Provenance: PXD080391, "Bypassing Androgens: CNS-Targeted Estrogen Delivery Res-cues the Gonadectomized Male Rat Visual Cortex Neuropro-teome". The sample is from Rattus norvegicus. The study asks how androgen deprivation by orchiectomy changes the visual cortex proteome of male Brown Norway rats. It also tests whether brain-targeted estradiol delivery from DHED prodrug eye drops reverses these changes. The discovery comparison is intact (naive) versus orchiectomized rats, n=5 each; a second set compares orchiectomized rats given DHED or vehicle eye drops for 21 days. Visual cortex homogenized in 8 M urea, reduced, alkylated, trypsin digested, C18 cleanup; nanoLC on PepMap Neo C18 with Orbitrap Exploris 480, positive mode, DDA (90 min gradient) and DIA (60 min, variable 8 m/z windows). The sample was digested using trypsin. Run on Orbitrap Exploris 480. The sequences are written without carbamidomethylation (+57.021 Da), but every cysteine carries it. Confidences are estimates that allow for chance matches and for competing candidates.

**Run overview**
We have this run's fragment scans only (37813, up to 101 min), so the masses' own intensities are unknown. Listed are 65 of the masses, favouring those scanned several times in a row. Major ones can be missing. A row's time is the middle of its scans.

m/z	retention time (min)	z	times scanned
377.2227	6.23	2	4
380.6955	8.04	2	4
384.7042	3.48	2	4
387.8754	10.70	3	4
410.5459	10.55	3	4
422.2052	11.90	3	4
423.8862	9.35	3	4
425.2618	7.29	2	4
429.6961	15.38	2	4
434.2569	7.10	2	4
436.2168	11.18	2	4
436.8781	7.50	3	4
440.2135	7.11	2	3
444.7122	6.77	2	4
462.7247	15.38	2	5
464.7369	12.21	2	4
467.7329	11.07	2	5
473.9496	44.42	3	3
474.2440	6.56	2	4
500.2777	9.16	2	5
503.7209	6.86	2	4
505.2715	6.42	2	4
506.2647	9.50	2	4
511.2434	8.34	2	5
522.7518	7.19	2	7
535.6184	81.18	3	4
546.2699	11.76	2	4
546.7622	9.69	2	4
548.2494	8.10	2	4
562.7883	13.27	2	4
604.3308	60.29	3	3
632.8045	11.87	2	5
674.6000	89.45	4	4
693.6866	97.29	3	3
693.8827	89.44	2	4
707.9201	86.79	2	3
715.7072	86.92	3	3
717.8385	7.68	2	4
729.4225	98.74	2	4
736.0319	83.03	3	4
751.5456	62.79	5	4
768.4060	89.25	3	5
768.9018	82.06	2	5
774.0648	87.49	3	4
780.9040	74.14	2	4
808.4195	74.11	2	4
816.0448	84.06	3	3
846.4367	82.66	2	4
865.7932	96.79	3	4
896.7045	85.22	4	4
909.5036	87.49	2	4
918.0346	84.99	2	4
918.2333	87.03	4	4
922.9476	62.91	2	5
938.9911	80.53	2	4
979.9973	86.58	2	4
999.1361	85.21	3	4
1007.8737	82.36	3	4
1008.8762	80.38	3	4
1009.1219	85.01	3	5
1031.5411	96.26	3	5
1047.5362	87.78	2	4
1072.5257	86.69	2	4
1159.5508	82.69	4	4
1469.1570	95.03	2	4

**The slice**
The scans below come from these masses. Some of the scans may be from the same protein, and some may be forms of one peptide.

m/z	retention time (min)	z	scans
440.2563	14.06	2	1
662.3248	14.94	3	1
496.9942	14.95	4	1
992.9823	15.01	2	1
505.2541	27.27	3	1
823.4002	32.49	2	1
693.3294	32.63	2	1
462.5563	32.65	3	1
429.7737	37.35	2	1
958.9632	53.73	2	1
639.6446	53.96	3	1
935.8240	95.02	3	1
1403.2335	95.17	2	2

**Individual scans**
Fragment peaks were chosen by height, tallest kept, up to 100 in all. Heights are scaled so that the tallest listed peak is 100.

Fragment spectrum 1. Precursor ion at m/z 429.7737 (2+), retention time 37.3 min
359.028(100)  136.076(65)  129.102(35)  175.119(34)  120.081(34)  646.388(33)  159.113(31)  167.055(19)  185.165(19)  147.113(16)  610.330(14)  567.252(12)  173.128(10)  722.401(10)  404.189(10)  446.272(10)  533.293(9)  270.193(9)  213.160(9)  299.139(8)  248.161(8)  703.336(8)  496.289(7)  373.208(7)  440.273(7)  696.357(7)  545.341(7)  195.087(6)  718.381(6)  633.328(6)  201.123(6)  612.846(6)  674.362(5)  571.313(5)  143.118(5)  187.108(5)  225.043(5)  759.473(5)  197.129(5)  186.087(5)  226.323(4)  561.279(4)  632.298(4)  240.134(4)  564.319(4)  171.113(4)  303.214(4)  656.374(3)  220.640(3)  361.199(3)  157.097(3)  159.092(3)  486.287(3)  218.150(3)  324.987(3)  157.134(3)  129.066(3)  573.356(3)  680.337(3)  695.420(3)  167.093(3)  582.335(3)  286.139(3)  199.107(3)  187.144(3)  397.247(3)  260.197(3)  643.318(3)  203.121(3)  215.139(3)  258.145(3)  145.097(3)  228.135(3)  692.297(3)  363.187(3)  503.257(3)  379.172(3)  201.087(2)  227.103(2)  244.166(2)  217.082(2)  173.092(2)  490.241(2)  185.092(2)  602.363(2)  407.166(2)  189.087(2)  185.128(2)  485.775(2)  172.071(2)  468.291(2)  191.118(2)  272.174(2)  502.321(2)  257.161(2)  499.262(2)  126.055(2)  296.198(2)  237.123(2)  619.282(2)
What each peak is: 175.12: y1+ +R, 446.27: y4+ +TAV, 545.34: y5+ +V, 646.39: y6+ +T, 759.47: y7+ +L, 213.16: b2+ +VL, 257.16: y2-NH3+, 296.20: b3-H2O+, 185.17: a2+
ID: VLTVTAVR
Conf.: 0.99
Looks chimeric with: RLPENLYNDR (3+, m/z 430.56): 270.19: b2+, 404.19: y3+, 496.29: b4+, 567.25: y4+, 610.33: b5+, 680.34: y5+

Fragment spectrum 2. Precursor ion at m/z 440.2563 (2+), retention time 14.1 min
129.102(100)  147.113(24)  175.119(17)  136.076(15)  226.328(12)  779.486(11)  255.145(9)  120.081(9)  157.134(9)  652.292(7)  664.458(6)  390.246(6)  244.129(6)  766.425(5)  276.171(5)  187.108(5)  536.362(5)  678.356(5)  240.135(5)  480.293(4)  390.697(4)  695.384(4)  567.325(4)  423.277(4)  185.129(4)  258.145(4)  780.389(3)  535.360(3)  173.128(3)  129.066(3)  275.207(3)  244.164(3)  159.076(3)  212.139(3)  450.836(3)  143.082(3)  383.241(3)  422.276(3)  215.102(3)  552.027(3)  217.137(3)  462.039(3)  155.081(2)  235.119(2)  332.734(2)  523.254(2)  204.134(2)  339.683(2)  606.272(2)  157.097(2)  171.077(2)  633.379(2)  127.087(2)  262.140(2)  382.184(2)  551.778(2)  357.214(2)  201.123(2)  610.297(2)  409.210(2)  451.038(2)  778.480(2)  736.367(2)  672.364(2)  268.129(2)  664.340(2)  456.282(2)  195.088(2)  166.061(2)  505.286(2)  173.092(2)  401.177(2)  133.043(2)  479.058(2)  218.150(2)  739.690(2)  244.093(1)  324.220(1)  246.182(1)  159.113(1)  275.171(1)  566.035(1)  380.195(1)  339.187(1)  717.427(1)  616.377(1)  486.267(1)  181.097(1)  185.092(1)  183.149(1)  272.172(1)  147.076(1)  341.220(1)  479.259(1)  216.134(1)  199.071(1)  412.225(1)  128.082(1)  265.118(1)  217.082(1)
What each peak is: 147.11: y1+ +K, 246.18: y2+ +V, 383.24: y3+ +H, 480.29: y4+ +P, 567.33: y5+ +S, 695.38: y6+ +Q, 766.43: y7+ +A, 185.13: b2+ +LA, 129.10: y1-H2O+, 678.36: y6-NH3+, 339.19: y6-H2O++, 339.68: y6-NH3++, 479.26: b5-H2O+, 157.13: a2+
ID: LAQSPHVK
Conf.: 0.99

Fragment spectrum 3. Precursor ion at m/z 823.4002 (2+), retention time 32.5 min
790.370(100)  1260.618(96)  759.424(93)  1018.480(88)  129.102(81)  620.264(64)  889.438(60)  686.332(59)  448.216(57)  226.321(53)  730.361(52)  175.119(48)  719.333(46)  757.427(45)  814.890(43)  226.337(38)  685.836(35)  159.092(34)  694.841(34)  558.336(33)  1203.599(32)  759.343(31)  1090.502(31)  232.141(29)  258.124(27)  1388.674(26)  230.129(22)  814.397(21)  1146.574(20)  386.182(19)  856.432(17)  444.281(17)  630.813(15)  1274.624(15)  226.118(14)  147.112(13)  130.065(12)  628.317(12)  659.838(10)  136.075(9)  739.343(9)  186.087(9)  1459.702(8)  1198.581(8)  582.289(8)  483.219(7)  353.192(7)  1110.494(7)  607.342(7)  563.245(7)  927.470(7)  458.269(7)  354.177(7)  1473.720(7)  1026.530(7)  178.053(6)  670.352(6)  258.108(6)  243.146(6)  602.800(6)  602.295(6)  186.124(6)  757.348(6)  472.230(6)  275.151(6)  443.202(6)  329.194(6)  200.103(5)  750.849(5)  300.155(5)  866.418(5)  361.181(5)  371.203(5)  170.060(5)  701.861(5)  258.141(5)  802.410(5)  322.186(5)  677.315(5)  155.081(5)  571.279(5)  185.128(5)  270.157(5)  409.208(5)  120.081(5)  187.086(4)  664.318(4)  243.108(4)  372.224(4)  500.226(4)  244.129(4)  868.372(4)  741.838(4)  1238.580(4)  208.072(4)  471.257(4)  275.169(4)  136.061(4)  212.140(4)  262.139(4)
What each peak is: 175.12: y1+ +R, 232.14: y2+ +G, 361.18: y3+ +E, 448.22: y4+ +S, 563.25: y5+ +D, 620.26: y6+ +G, 719.33: y7+ +V, 790.37: y8+ +A, 889.44: y9+ +V, 1018.48: y10+ +E, 1146.57: y11+ +K, 1203.60: y12+ +G, 1260.62: y13+ +G, 630.81: y13++, 1388.67: y14+ +Q, 694.84: y14++, 1459.70: y15+ +A, 730.36: y15++, 258.12: b2+ +WA, 386.18: b3+ +Q, 443.20: b4+ +G, 500.23: b5+ +G, 628.32: b6+ +K, 856.43: b8+ +EV, 927.47: b9+ +A, 1026.53: b10+ +V, 1198.58: b12+ +GD, 685.84: y14-H2O++, 686.33: y14-NH3++, 230.13: a2+, 472.23: a5+, 814.40: precursor-H2O++, 814.89: precursor-NH3++, 186.09: internal QG, 186.12: internal GK, 200.10: internal AQ, 243.11: internal QGG, 243.15: internal GGK, 300.16: internal EVA, 371.20: internal QGGK, 159.09: imm W
ID: WAQGGKEVAVGDSEGR
Conf.: 0.99

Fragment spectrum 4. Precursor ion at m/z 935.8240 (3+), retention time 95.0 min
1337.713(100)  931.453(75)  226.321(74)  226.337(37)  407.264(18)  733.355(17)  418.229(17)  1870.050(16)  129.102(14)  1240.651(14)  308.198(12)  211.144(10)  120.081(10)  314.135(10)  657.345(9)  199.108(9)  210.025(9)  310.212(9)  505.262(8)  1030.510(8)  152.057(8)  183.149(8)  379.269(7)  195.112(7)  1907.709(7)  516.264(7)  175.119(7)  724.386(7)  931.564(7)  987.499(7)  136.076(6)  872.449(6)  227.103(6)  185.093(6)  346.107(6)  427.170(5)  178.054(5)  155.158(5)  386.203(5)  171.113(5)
What each peak is: 418.23: y4+, 505.26: y5+ +S, 733.36: y7+ +PM, 931.45: y9+ +PT, 1240.65: y12+ +PLV, 1337.71: y13+ +P, 657.35: b6+, 129.10: y1-H2O+, 171.11: internal IG, 183.15: internal PL-CO, 185.09: internal SP, 195.11: internal PP, 199.11: internal PT, 211.14: internal PL, 227.10: internal PE, 308.20: internal PPL, 310.21: internal PLV, 314.14: internal SPE, 386.20: internal QSIG, 407.26: internal PPLV
ID: ETEALLQSIGISPEPPLVPTPMSPSSK
Conf.: 0.90

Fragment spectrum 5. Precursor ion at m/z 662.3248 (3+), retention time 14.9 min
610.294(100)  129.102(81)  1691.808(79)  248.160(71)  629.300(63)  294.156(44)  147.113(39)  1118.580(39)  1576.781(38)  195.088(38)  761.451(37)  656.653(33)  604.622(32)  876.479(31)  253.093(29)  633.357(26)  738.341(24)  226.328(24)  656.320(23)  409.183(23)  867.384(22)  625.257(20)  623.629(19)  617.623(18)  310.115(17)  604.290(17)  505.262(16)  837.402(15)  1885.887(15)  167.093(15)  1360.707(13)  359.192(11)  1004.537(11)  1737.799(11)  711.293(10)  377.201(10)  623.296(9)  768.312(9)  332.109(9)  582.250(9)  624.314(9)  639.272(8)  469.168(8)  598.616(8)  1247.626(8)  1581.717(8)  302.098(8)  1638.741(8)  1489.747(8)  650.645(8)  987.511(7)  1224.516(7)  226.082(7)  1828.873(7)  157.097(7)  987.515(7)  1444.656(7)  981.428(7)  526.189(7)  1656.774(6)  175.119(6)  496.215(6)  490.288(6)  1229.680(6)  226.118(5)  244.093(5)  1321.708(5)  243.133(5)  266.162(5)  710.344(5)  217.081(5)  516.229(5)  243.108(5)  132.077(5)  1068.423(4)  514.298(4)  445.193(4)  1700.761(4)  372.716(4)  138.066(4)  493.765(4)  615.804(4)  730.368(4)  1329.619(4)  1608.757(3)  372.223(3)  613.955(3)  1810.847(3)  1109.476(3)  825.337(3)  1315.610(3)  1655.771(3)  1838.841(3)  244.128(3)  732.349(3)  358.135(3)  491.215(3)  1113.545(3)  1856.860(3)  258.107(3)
What each peak is: 147.11: y1+ +K, 248.16: y2+ +T, 377.20: y3+ +E, 505.26: y4+ +Q, 633.36: y5+ +K, 761.45: y6+ +K, 876.48: y7+ +D, 1004.54: y8+ +Q, 1118.58: y9+ +N, 1247.63: y10+ +E, 624.31: y10++, 1360.71: y11+ +L, 1489.75: y12+ +E, 1576.78: y13+ +S, 1691.81: y14+ +D, 1828.87: y15+ +H, 610.29: y15+++, 1885.89: y16+ +G, 629.30: y16+++, 157.10: b2+ +VG, 294.16: b3+ +H, 409.18: b4+ +D, 496.22: b5+ +S, 625.26: b6+ +E, 738.34: b7+ +L, 867.38: b8+ +E, 981.43: b9+ +N, 491.22: b9++, 1109.48: b10+ +Q, 1224.52: b11+ +D, 1608.76: b14+ +KKQ, 1737.80: b15+ +E, 1838.84: b16+ +T, 359.19: y3-H2O+, 244.13: y4-H2O++, 372.22: y6-H2O++, 372.72: y6-NH3++, 987.51: y8-NH3+, 493.77: y8-H2O++, 615.80: y10-NH3++, 837.40: y14-H2O++, 1810.85: y15-H2O+, 732.35: b13-NH3++, 129.10: a2+, 266.16: a3+, 710.34: a7+, 656.32: precursor-H2O+++, 656.65: precursor-NH3+++, 167.09: internal GH-CO, 195.09: internal GH, 217.08: internal SE, 226.08: internal EN-H2O, 243.11: internal NQ, 243.13: internal EL, 244.09: internal EN, 253.09: internal HD, 258.11: internal QE, 310.12: internal GHD, 332.11: internal DSE, 358.14: internal NQD, 445.19: internal DSEL, 469.17: internal HDSE, 514.30: internal KKQE
ID: VGHDSELENQDKKQETK
Conf.: 0.99

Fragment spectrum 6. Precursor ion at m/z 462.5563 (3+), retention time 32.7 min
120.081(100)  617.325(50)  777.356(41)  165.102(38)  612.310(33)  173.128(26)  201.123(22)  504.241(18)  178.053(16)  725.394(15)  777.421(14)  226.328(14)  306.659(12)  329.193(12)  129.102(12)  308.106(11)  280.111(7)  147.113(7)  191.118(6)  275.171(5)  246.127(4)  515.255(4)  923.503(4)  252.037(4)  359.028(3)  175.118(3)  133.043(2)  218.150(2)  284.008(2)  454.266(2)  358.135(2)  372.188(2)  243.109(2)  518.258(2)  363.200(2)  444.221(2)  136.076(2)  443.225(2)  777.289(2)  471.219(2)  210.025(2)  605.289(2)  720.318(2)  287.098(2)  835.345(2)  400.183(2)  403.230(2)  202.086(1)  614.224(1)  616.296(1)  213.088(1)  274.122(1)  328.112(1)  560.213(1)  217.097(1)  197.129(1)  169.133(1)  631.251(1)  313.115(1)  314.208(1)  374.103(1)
What each peak is: 175.12: y1+ +R, 403.23: y3+ +LD, 518.26: y4+ +D, 605.29: y5+ +S, 720.32: y6+ +D, 835.35: y7+ +D, 454.27: b4+
ID: KEPVPDDSDLDR
Conf.: 0.90
Looks chimeric with: FCLDNGAK (2+, m/z 462.72): 147.11: y1+, 218.15: y2+, 275.17: y3+, 308.11: b2+, 504.24: y5+, 617.33: y6+, 777.36: y7+

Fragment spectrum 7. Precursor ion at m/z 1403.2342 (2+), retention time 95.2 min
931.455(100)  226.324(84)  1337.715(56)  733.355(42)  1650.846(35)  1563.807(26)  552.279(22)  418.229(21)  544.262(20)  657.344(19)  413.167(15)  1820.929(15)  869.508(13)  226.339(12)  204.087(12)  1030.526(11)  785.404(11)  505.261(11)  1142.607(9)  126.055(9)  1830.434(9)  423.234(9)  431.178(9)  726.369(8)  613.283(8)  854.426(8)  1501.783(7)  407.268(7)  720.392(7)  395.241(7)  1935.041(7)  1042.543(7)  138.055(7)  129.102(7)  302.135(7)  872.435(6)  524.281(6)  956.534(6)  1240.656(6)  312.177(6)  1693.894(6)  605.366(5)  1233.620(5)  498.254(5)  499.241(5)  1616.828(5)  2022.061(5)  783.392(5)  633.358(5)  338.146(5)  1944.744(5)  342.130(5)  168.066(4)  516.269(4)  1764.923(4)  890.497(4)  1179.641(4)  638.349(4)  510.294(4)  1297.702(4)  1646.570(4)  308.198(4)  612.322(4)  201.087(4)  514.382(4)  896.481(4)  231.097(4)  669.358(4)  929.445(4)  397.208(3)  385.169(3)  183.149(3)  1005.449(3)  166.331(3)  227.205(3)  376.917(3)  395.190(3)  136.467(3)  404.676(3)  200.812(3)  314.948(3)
Same neutral mass as scan 4, in a different charge state and at about the same time. Recurring here: scan 4's b6+, y4+, y5+, y7+, y9+, y12+ and y13+.
What each peak is: 418.23: y4+, 505.26: y5+ +S, 733.36: y7+ +PM, 931.46: y9+ +PT, 1030.53: y10+ +V, 1240.66: y12+ +PL, 1337.72: y13+ +P, 669.36: y13++, 1563.81: y15+ +PE, 1650.85: y16+ +S, 1820.93: y18+ +GI, 231.10: b2+ +ET, 431.18: b4+ +EA, 544.26: b5+ +L, 657.34: b6+ +L, 785.40: b7+ +Q, 872.44: b8+ +S, 1042.54: b10+ +IG, 129.10: y1-H2O+, 1179.64: y23-NH3++, 342.13: b3-H2O+, 413.17: b4-H2O+, 854.43: b8-H2O+, 516.27: a5+, 201.09: internal EA, 302.14: internal TEA, 308.20: internal PPL, 407.27: internal PPLV, 605.37: internal PPLVPT, 633.36: internal PEPPLV
ID: ETEALLQSIGISPEPPLVPTPMSPSSK
Conf.: 0.99

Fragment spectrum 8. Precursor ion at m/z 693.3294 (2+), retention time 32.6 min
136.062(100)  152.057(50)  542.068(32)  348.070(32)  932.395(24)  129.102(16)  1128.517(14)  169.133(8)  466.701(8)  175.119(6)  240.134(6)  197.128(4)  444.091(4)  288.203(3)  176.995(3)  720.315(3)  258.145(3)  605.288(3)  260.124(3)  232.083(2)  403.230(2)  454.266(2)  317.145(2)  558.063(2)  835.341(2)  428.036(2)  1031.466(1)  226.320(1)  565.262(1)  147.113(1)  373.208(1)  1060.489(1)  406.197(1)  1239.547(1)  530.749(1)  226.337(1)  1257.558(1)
Same neutral mass as scan 6, in a different charge state and at about the same time. Shared peaks include scan 6's b4+, y1+, y3+, y5+, y6+ and y7+.
What each peak is: 175.12: y1+ +R, 403.23: y3+ +LD, 605.29: y5+ +SD, 720.32: y6+ +D, 835.34: y7+ +D, 932.40: y8+ +P, 466.70: y8++, 1031.47: y9+ +V, 1128.52: y10+ +P, 1257.56: y11+ +E, 258.15: b2+ +KE, 454.27: b4+ +PV, 1239.55: y11-H2O+, 240.13: b2-H2O+
ID: KEPVPDDSDLDR
Conf.: 0.99

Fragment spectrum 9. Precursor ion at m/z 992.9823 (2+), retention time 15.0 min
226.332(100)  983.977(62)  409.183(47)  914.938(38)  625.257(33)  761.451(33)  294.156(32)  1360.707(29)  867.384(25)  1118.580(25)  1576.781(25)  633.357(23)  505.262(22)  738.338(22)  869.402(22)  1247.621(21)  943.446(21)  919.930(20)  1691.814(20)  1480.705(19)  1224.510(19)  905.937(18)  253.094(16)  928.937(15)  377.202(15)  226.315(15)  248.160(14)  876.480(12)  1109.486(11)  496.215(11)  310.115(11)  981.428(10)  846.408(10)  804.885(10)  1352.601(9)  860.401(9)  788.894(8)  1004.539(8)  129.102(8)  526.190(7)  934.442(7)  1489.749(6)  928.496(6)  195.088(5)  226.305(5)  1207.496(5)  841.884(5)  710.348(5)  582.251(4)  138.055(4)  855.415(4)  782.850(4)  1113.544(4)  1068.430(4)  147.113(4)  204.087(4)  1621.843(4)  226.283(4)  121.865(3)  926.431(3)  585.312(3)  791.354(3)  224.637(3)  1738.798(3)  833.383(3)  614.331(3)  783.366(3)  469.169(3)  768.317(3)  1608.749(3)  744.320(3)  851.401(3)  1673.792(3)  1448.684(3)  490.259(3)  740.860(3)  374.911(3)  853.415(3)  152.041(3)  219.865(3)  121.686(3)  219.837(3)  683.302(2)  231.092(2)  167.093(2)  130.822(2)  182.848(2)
The same neutral mass as scan 5, at another charge and at about the same time. Recurring here: that scan's y7+, y8+, y9+, y10+, y11+, y12+, y13+ and y14+.
What each peak is: 147.11: y1+ +K, 248.16: y2+ +T, 377.20: y3+ +E, 505.26: y4+ +Q, 633.36: y5+ +K, 761.45: y6+ +K, 876.48: y7+ +D, 1004.54: y8+ +Q, 1118.58: y9+ +N, 1247.62: y10+ +E, 1360.71: y11+ +L, 1489.75: y12+ +E, 1576.78: y13+ +S, 788.89: y13++, 1691.81: y14+ +D, 846.41: y14++, 914.94: y15++ +H, 943.45: y16++ +G, 294.16: b3+ +VGH, 409.18: b4+ +D, 496.22: b5+ +S, 625.26: b6+ +E, 738.34: b7+ +L, 867.38: b8+ +E, 981.43: b9+ +N, 1109.49: b10+ +Q, 1224.51: b11+ +D, 1352.60: b12+ +K, 1480.71: b13+ +K, 740.86: b13++, 1608.75: b14+ +Q, 804.89: b14++, 869.40: b15++ +E, 919.93: b16++ +T, 1673.79: y14-H2O+, 905.94: y15-H2O++, 934.44: y16-H2O++, 1207.50: b11-NH3+, 860.40: b15-H2O++, 129.10: a2+, 710.35: a7+, 983.98: precursor-H2O++, 167.09: internal GH-CO, 195.09: internal GH, 253.09: internal HD, 310.12: internal GHD, 469.17: internal HDSE
ID: VGHDSELENQDKKQETK
Conf.: 0.99

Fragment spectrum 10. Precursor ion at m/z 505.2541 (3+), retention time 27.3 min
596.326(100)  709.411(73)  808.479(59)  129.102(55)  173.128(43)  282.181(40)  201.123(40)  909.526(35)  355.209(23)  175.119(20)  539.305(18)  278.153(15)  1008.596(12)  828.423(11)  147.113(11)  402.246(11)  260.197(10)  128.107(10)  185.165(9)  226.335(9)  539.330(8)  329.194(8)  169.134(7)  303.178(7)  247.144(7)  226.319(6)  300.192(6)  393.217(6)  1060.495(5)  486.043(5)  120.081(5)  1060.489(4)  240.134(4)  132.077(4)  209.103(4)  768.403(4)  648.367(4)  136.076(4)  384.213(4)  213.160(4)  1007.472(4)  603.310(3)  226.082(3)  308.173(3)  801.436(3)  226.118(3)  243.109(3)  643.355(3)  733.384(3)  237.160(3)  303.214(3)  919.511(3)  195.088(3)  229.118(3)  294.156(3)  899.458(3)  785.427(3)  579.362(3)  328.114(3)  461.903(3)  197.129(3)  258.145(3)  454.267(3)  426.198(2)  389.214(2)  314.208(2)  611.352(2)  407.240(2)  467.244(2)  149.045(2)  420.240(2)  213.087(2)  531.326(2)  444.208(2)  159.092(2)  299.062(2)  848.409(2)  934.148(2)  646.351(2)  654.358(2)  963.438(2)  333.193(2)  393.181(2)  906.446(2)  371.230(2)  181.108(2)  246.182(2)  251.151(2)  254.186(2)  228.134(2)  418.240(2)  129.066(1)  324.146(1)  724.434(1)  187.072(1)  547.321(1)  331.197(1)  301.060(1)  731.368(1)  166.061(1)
Relative to scan 6, this peptide measures about 128.09 Da heavier. The peaks in common include that scan's b4+. Shifted by that mass: that scan's y1+ to 303.21 (y2+ here), y3+ to 531.33 (y4+ here), y4+ to 646.35 (y5+ here), y5+ to 733.38 (y6+ here), y6+ to 848.41 (y7+ here).
What each peak is: 147.11: y1+ +K, 303.21: y2+ +R, 418.24: y3+ +D, 531.33: y4+ +L, 646.35: y5+ +D, 733.38: y6+ +S, 848.41: y7+ +D, 963.44: y8+ +D, 1060.49: y9+ +P, 258.15: b2+ +KE, 454.27: b4+ +PV, 129.10: y1-H2O+, 240.13: b2-H2O+
ID: KEPVPDDSDLDRK
Conf.: 0.90
Looks chimeric with: VTVLGHVQR (2+, m/z 504.80): 175.12: y1+, 201.12: b2+, 300.19: b3+, 303.18: y2+, 402.25: y3+, 539.31: y4+, 596.33: y5+, 709.41: y6+, 808.48: y7+, 909.53: y8+

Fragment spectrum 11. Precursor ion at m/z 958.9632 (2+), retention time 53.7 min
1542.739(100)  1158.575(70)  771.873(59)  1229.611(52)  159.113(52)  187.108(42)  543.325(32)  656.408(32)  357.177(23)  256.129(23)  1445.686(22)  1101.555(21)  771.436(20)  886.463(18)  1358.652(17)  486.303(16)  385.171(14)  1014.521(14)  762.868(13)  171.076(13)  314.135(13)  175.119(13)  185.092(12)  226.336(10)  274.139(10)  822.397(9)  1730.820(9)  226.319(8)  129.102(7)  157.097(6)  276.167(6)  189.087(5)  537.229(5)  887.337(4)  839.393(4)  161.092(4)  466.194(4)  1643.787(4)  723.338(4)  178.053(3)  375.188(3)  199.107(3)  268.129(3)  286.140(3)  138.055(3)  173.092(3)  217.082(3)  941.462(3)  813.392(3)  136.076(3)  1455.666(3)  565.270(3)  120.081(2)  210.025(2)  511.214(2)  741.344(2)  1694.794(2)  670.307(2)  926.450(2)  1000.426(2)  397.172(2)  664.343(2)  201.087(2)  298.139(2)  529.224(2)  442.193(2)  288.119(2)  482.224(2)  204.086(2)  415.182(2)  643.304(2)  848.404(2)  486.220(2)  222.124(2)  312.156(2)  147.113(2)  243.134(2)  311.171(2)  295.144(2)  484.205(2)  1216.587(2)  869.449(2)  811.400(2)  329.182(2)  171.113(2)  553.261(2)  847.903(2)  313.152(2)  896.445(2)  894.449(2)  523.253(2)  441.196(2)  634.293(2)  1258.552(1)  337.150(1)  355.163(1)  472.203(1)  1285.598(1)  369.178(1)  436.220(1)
What each peak is: 175.12: y1+ +R, 276.17: y2+ +T, 486.30: y4+ +PL, 543.33: y5+ +G, 656.41: y6+ +L, 771.44: y7+ +D, 886.46: y8+ +D, 1014.52: y9+ +Q, 1101.56: y10+ +S, 1158.58: y11+ +G, 1229.61: y12+ +A, 1358.65: y13+ +E, 1445.69: y14+ +S, 1542.74: y15+ +P, 771.87: y15++, 1643.79: y16+ +T, 822.40: y16++, 1730.82: y17+ +S, 187.11: b2+ +SV, 274.14: b3+ +S, 375.19: b4+ +T, 762.87: y15-H2O++, 813.39: y16-H2O++, 256.13: b3-H2O+, 357.18: b4-H2O+, 670.31: b7-H2O+, 741.34: b8-H2O+, 159.11: a2+, 157.10: internal PS-CO, 161.09: internal ST-CO, 171.08: internal ST-H2O, 171.11: internal LG, 173.09: internal EA-CO, 185.09: internal PS, 189.09: internal ST, 199.11: internal TP, 201.09: internal EA, 217.08: internal SE, 268.13: internal STP-H2O, 286.14: internal STP, 288.12: internal SEA, 314.14: internal PSE, 385.17: internal PSEA, 415.18: internal TPSE, 442.19: internal PSEAG, 472.20: internal QDDL, 529.22: internal PSEAGS
ID: SVSTPSEAGSQDDLGPLTR
Conf.: 0.99

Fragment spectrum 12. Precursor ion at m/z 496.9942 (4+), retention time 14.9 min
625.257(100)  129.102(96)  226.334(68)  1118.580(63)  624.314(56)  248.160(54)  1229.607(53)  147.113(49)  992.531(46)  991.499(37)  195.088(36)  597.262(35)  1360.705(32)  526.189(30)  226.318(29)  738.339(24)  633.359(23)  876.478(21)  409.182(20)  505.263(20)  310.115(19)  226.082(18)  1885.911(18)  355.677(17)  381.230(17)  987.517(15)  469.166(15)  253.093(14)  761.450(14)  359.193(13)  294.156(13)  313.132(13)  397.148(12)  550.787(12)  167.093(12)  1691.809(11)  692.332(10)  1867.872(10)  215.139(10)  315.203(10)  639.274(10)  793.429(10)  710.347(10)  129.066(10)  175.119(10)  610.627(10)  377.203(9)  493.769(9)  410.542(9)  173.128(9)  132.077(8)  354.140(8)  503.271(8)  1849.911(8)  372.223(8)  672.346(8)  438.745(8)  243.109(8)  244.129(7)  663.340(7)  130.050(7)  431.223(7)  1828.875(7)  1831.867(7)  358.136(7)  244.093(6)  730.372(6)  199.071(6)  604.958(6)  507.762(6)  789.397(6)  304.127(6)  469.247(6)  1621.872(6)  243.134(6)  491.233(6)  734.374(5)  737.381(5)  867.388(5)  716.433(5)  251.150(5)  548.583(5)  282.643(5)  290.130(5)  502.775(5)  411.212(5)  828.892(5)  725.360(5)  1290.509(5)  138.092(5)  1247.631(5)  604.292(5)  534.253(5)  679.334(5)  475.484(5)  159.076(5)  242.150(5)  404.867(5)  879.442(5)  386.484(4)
Same neutral mass as scan 9, at another charge and at about the same time. Shared peaks include scan 9's y4+, y5+, y6+, y7+, y9+, y10+, y11+ and y14+.
What each peak is: 147.11: y1+ +K, 248.16: y2+ +T, 377.20: y3+ +E, 505.26: y4+ +Q, 633.36: y5+ +K, 761.45: y6+ +K, 381.23: y6++, 876.48: y7+ +D, 438.75: y7++, 502.78: y8++ +Q, 1118.58: y9+ +N, 1247.63: y10+ +E, 624.31: y10++, 1360.71: y11+ +L, 1691.81: y14+ +DSE, 1828.88: y15+ +H, 1885.91: y16+ +G, 294.16: b3+ +VGH, 409.18: b4+ +D, 625.26: b6+ +SE, 313.13: b6++, 738.34: b7+ +L, 867.39: b8+ +E, 359.19: y3-H2O+, 244.13: y4-H2O++, 372.22: y6-H2O++, 987.52: y8-NH3+, 493.77: y8-H2O++, 550.79: y9-H2O++, 1229.61: y10-H2O+, 672.35: y11-NH3++, 1867.87: y16-H2O+, 304.13: b6-H2O++, 129.10: a2+, 597.26: a6+, 710.35: a7+, 167.09: internal GH-CO, 195.09: internal GH, 215.14: internal EL-CO, 226.08: internal EN-H2O, 243.11: internal NQ, 243.13: internal EL, 244.09: internal EN, 253.09: internal HD, 310.12: internal GHD, 358.14: internal NQD, 397.15: internal GHDS, 469.17: internal HDSE
ID: VGHDSELENQDKKQETK
Conf.: 0.99

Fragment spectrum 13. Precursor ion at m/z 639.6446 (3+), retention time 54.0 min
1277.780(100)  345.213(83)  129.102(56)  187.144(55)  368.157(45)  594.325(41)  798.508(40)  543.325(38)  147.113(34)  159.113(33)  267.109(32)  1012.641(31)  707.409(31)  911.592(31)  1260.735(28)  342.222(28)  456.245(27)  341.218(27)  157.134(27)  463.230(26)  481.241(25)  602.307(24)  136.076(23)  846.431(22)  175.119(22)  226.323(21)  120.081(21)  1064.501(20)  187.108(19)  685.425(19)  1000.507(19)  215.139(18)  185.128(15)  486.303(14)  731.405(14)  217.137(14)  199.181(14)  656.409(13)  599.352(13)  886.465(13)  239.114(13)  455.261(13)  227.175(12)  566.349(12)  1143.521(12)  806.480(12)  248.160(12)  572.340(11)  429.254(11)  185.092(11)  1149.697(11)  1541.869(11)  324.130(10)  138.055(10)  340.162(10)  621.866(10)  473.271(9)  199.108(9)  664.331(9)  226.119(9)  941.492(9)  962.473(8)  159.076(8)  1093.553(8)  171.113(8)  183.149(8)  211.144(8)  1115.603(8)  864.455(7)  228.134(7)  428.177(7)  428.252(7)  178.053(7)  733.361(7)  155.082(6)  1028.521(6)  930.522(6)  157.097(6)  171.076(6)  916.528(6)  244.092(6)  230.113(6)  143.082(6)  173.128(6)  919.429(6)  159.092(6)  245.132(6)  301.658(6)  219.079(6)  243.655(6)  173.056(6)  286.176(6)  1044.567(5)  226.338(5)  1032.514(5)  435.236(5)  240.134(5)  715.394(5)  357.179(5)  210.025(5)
The same neutral mass as scan 11, at another charge and at about the same time. The peaks in common include scan 11's b2+, y1+, y4+, y5+, y6+ and y8+.
What each peak is: 175.12: y1+ +R, 486.30: y4+ +PLT, 243.66: y4++, 543.33: y5+ +G, 656.41: y6+ +L, 886.47: y8+ +DD, 187.11: b2+ +SV, 357.18: b4-H2O+, 159.11: a2+
ID: SVSTPSEAGSQDDLGPLTR
Conf.: 0.90
Looks chimeric with: MLLADQGQSWK (2+, m/z 638.82): 147.11: y1+, 245.13: b2+, 429.25: b4+, 733.36: y6+, 919.43: y8+, 1032.51: y9+

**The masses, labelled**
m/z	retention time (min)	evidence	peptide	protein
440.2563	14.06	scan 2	LAQSPHVK	Gart
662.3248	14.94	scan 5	VGHDSELENQDKKQETK	Dync1i1
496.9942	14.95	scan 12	VGHDSELENQDKKQETK	Dync1i1
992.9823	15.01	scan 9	VGHDSELENQDKKQETK	Dync1i1
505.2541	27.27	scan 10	KEPVPDDSDLDRK	Dync1i1
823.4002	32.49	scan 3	WAQGGKEVAVGDSEGR	Dync1i1
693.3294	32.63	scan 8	KEPVPDDSDLDR	Dync1i1
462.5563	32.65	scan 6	KEPVPDDSDLDR	Dync1i1
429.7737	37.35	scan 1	VLTVTAVR	Gart
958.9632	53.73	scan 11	SVSTPSEAGSQDDLGPLTR	Dync1i1
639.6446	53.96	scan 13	SVSTPSEAGSQDDLGPLTR	Dync1i1
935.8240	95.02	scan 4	ETEALLQSIGISPEPPLVPTPMSPSSK	a variant or close relative of Dync1i1
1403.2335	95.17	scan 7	ETEALLQSIGISPEPPLVPTPMSPSSK	a variant or close relative of Dync1i1

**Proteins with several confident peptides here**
- Scans 1 and 2: 2 peptides of Trifunctional purine biosynthetic protein adenosine-3 (Gart, A6JLG8). These scans cover residues 21-28 and 386-393 of its 1010 residues.
- Scans 3, 4, 5, 6, 7, 8, 9, 10, 11, 12 and 13: 6 peptides of Cytoplasmic dynein 1 intermediate chain 1 (Dync1i1, Q63100) or of its close relatives.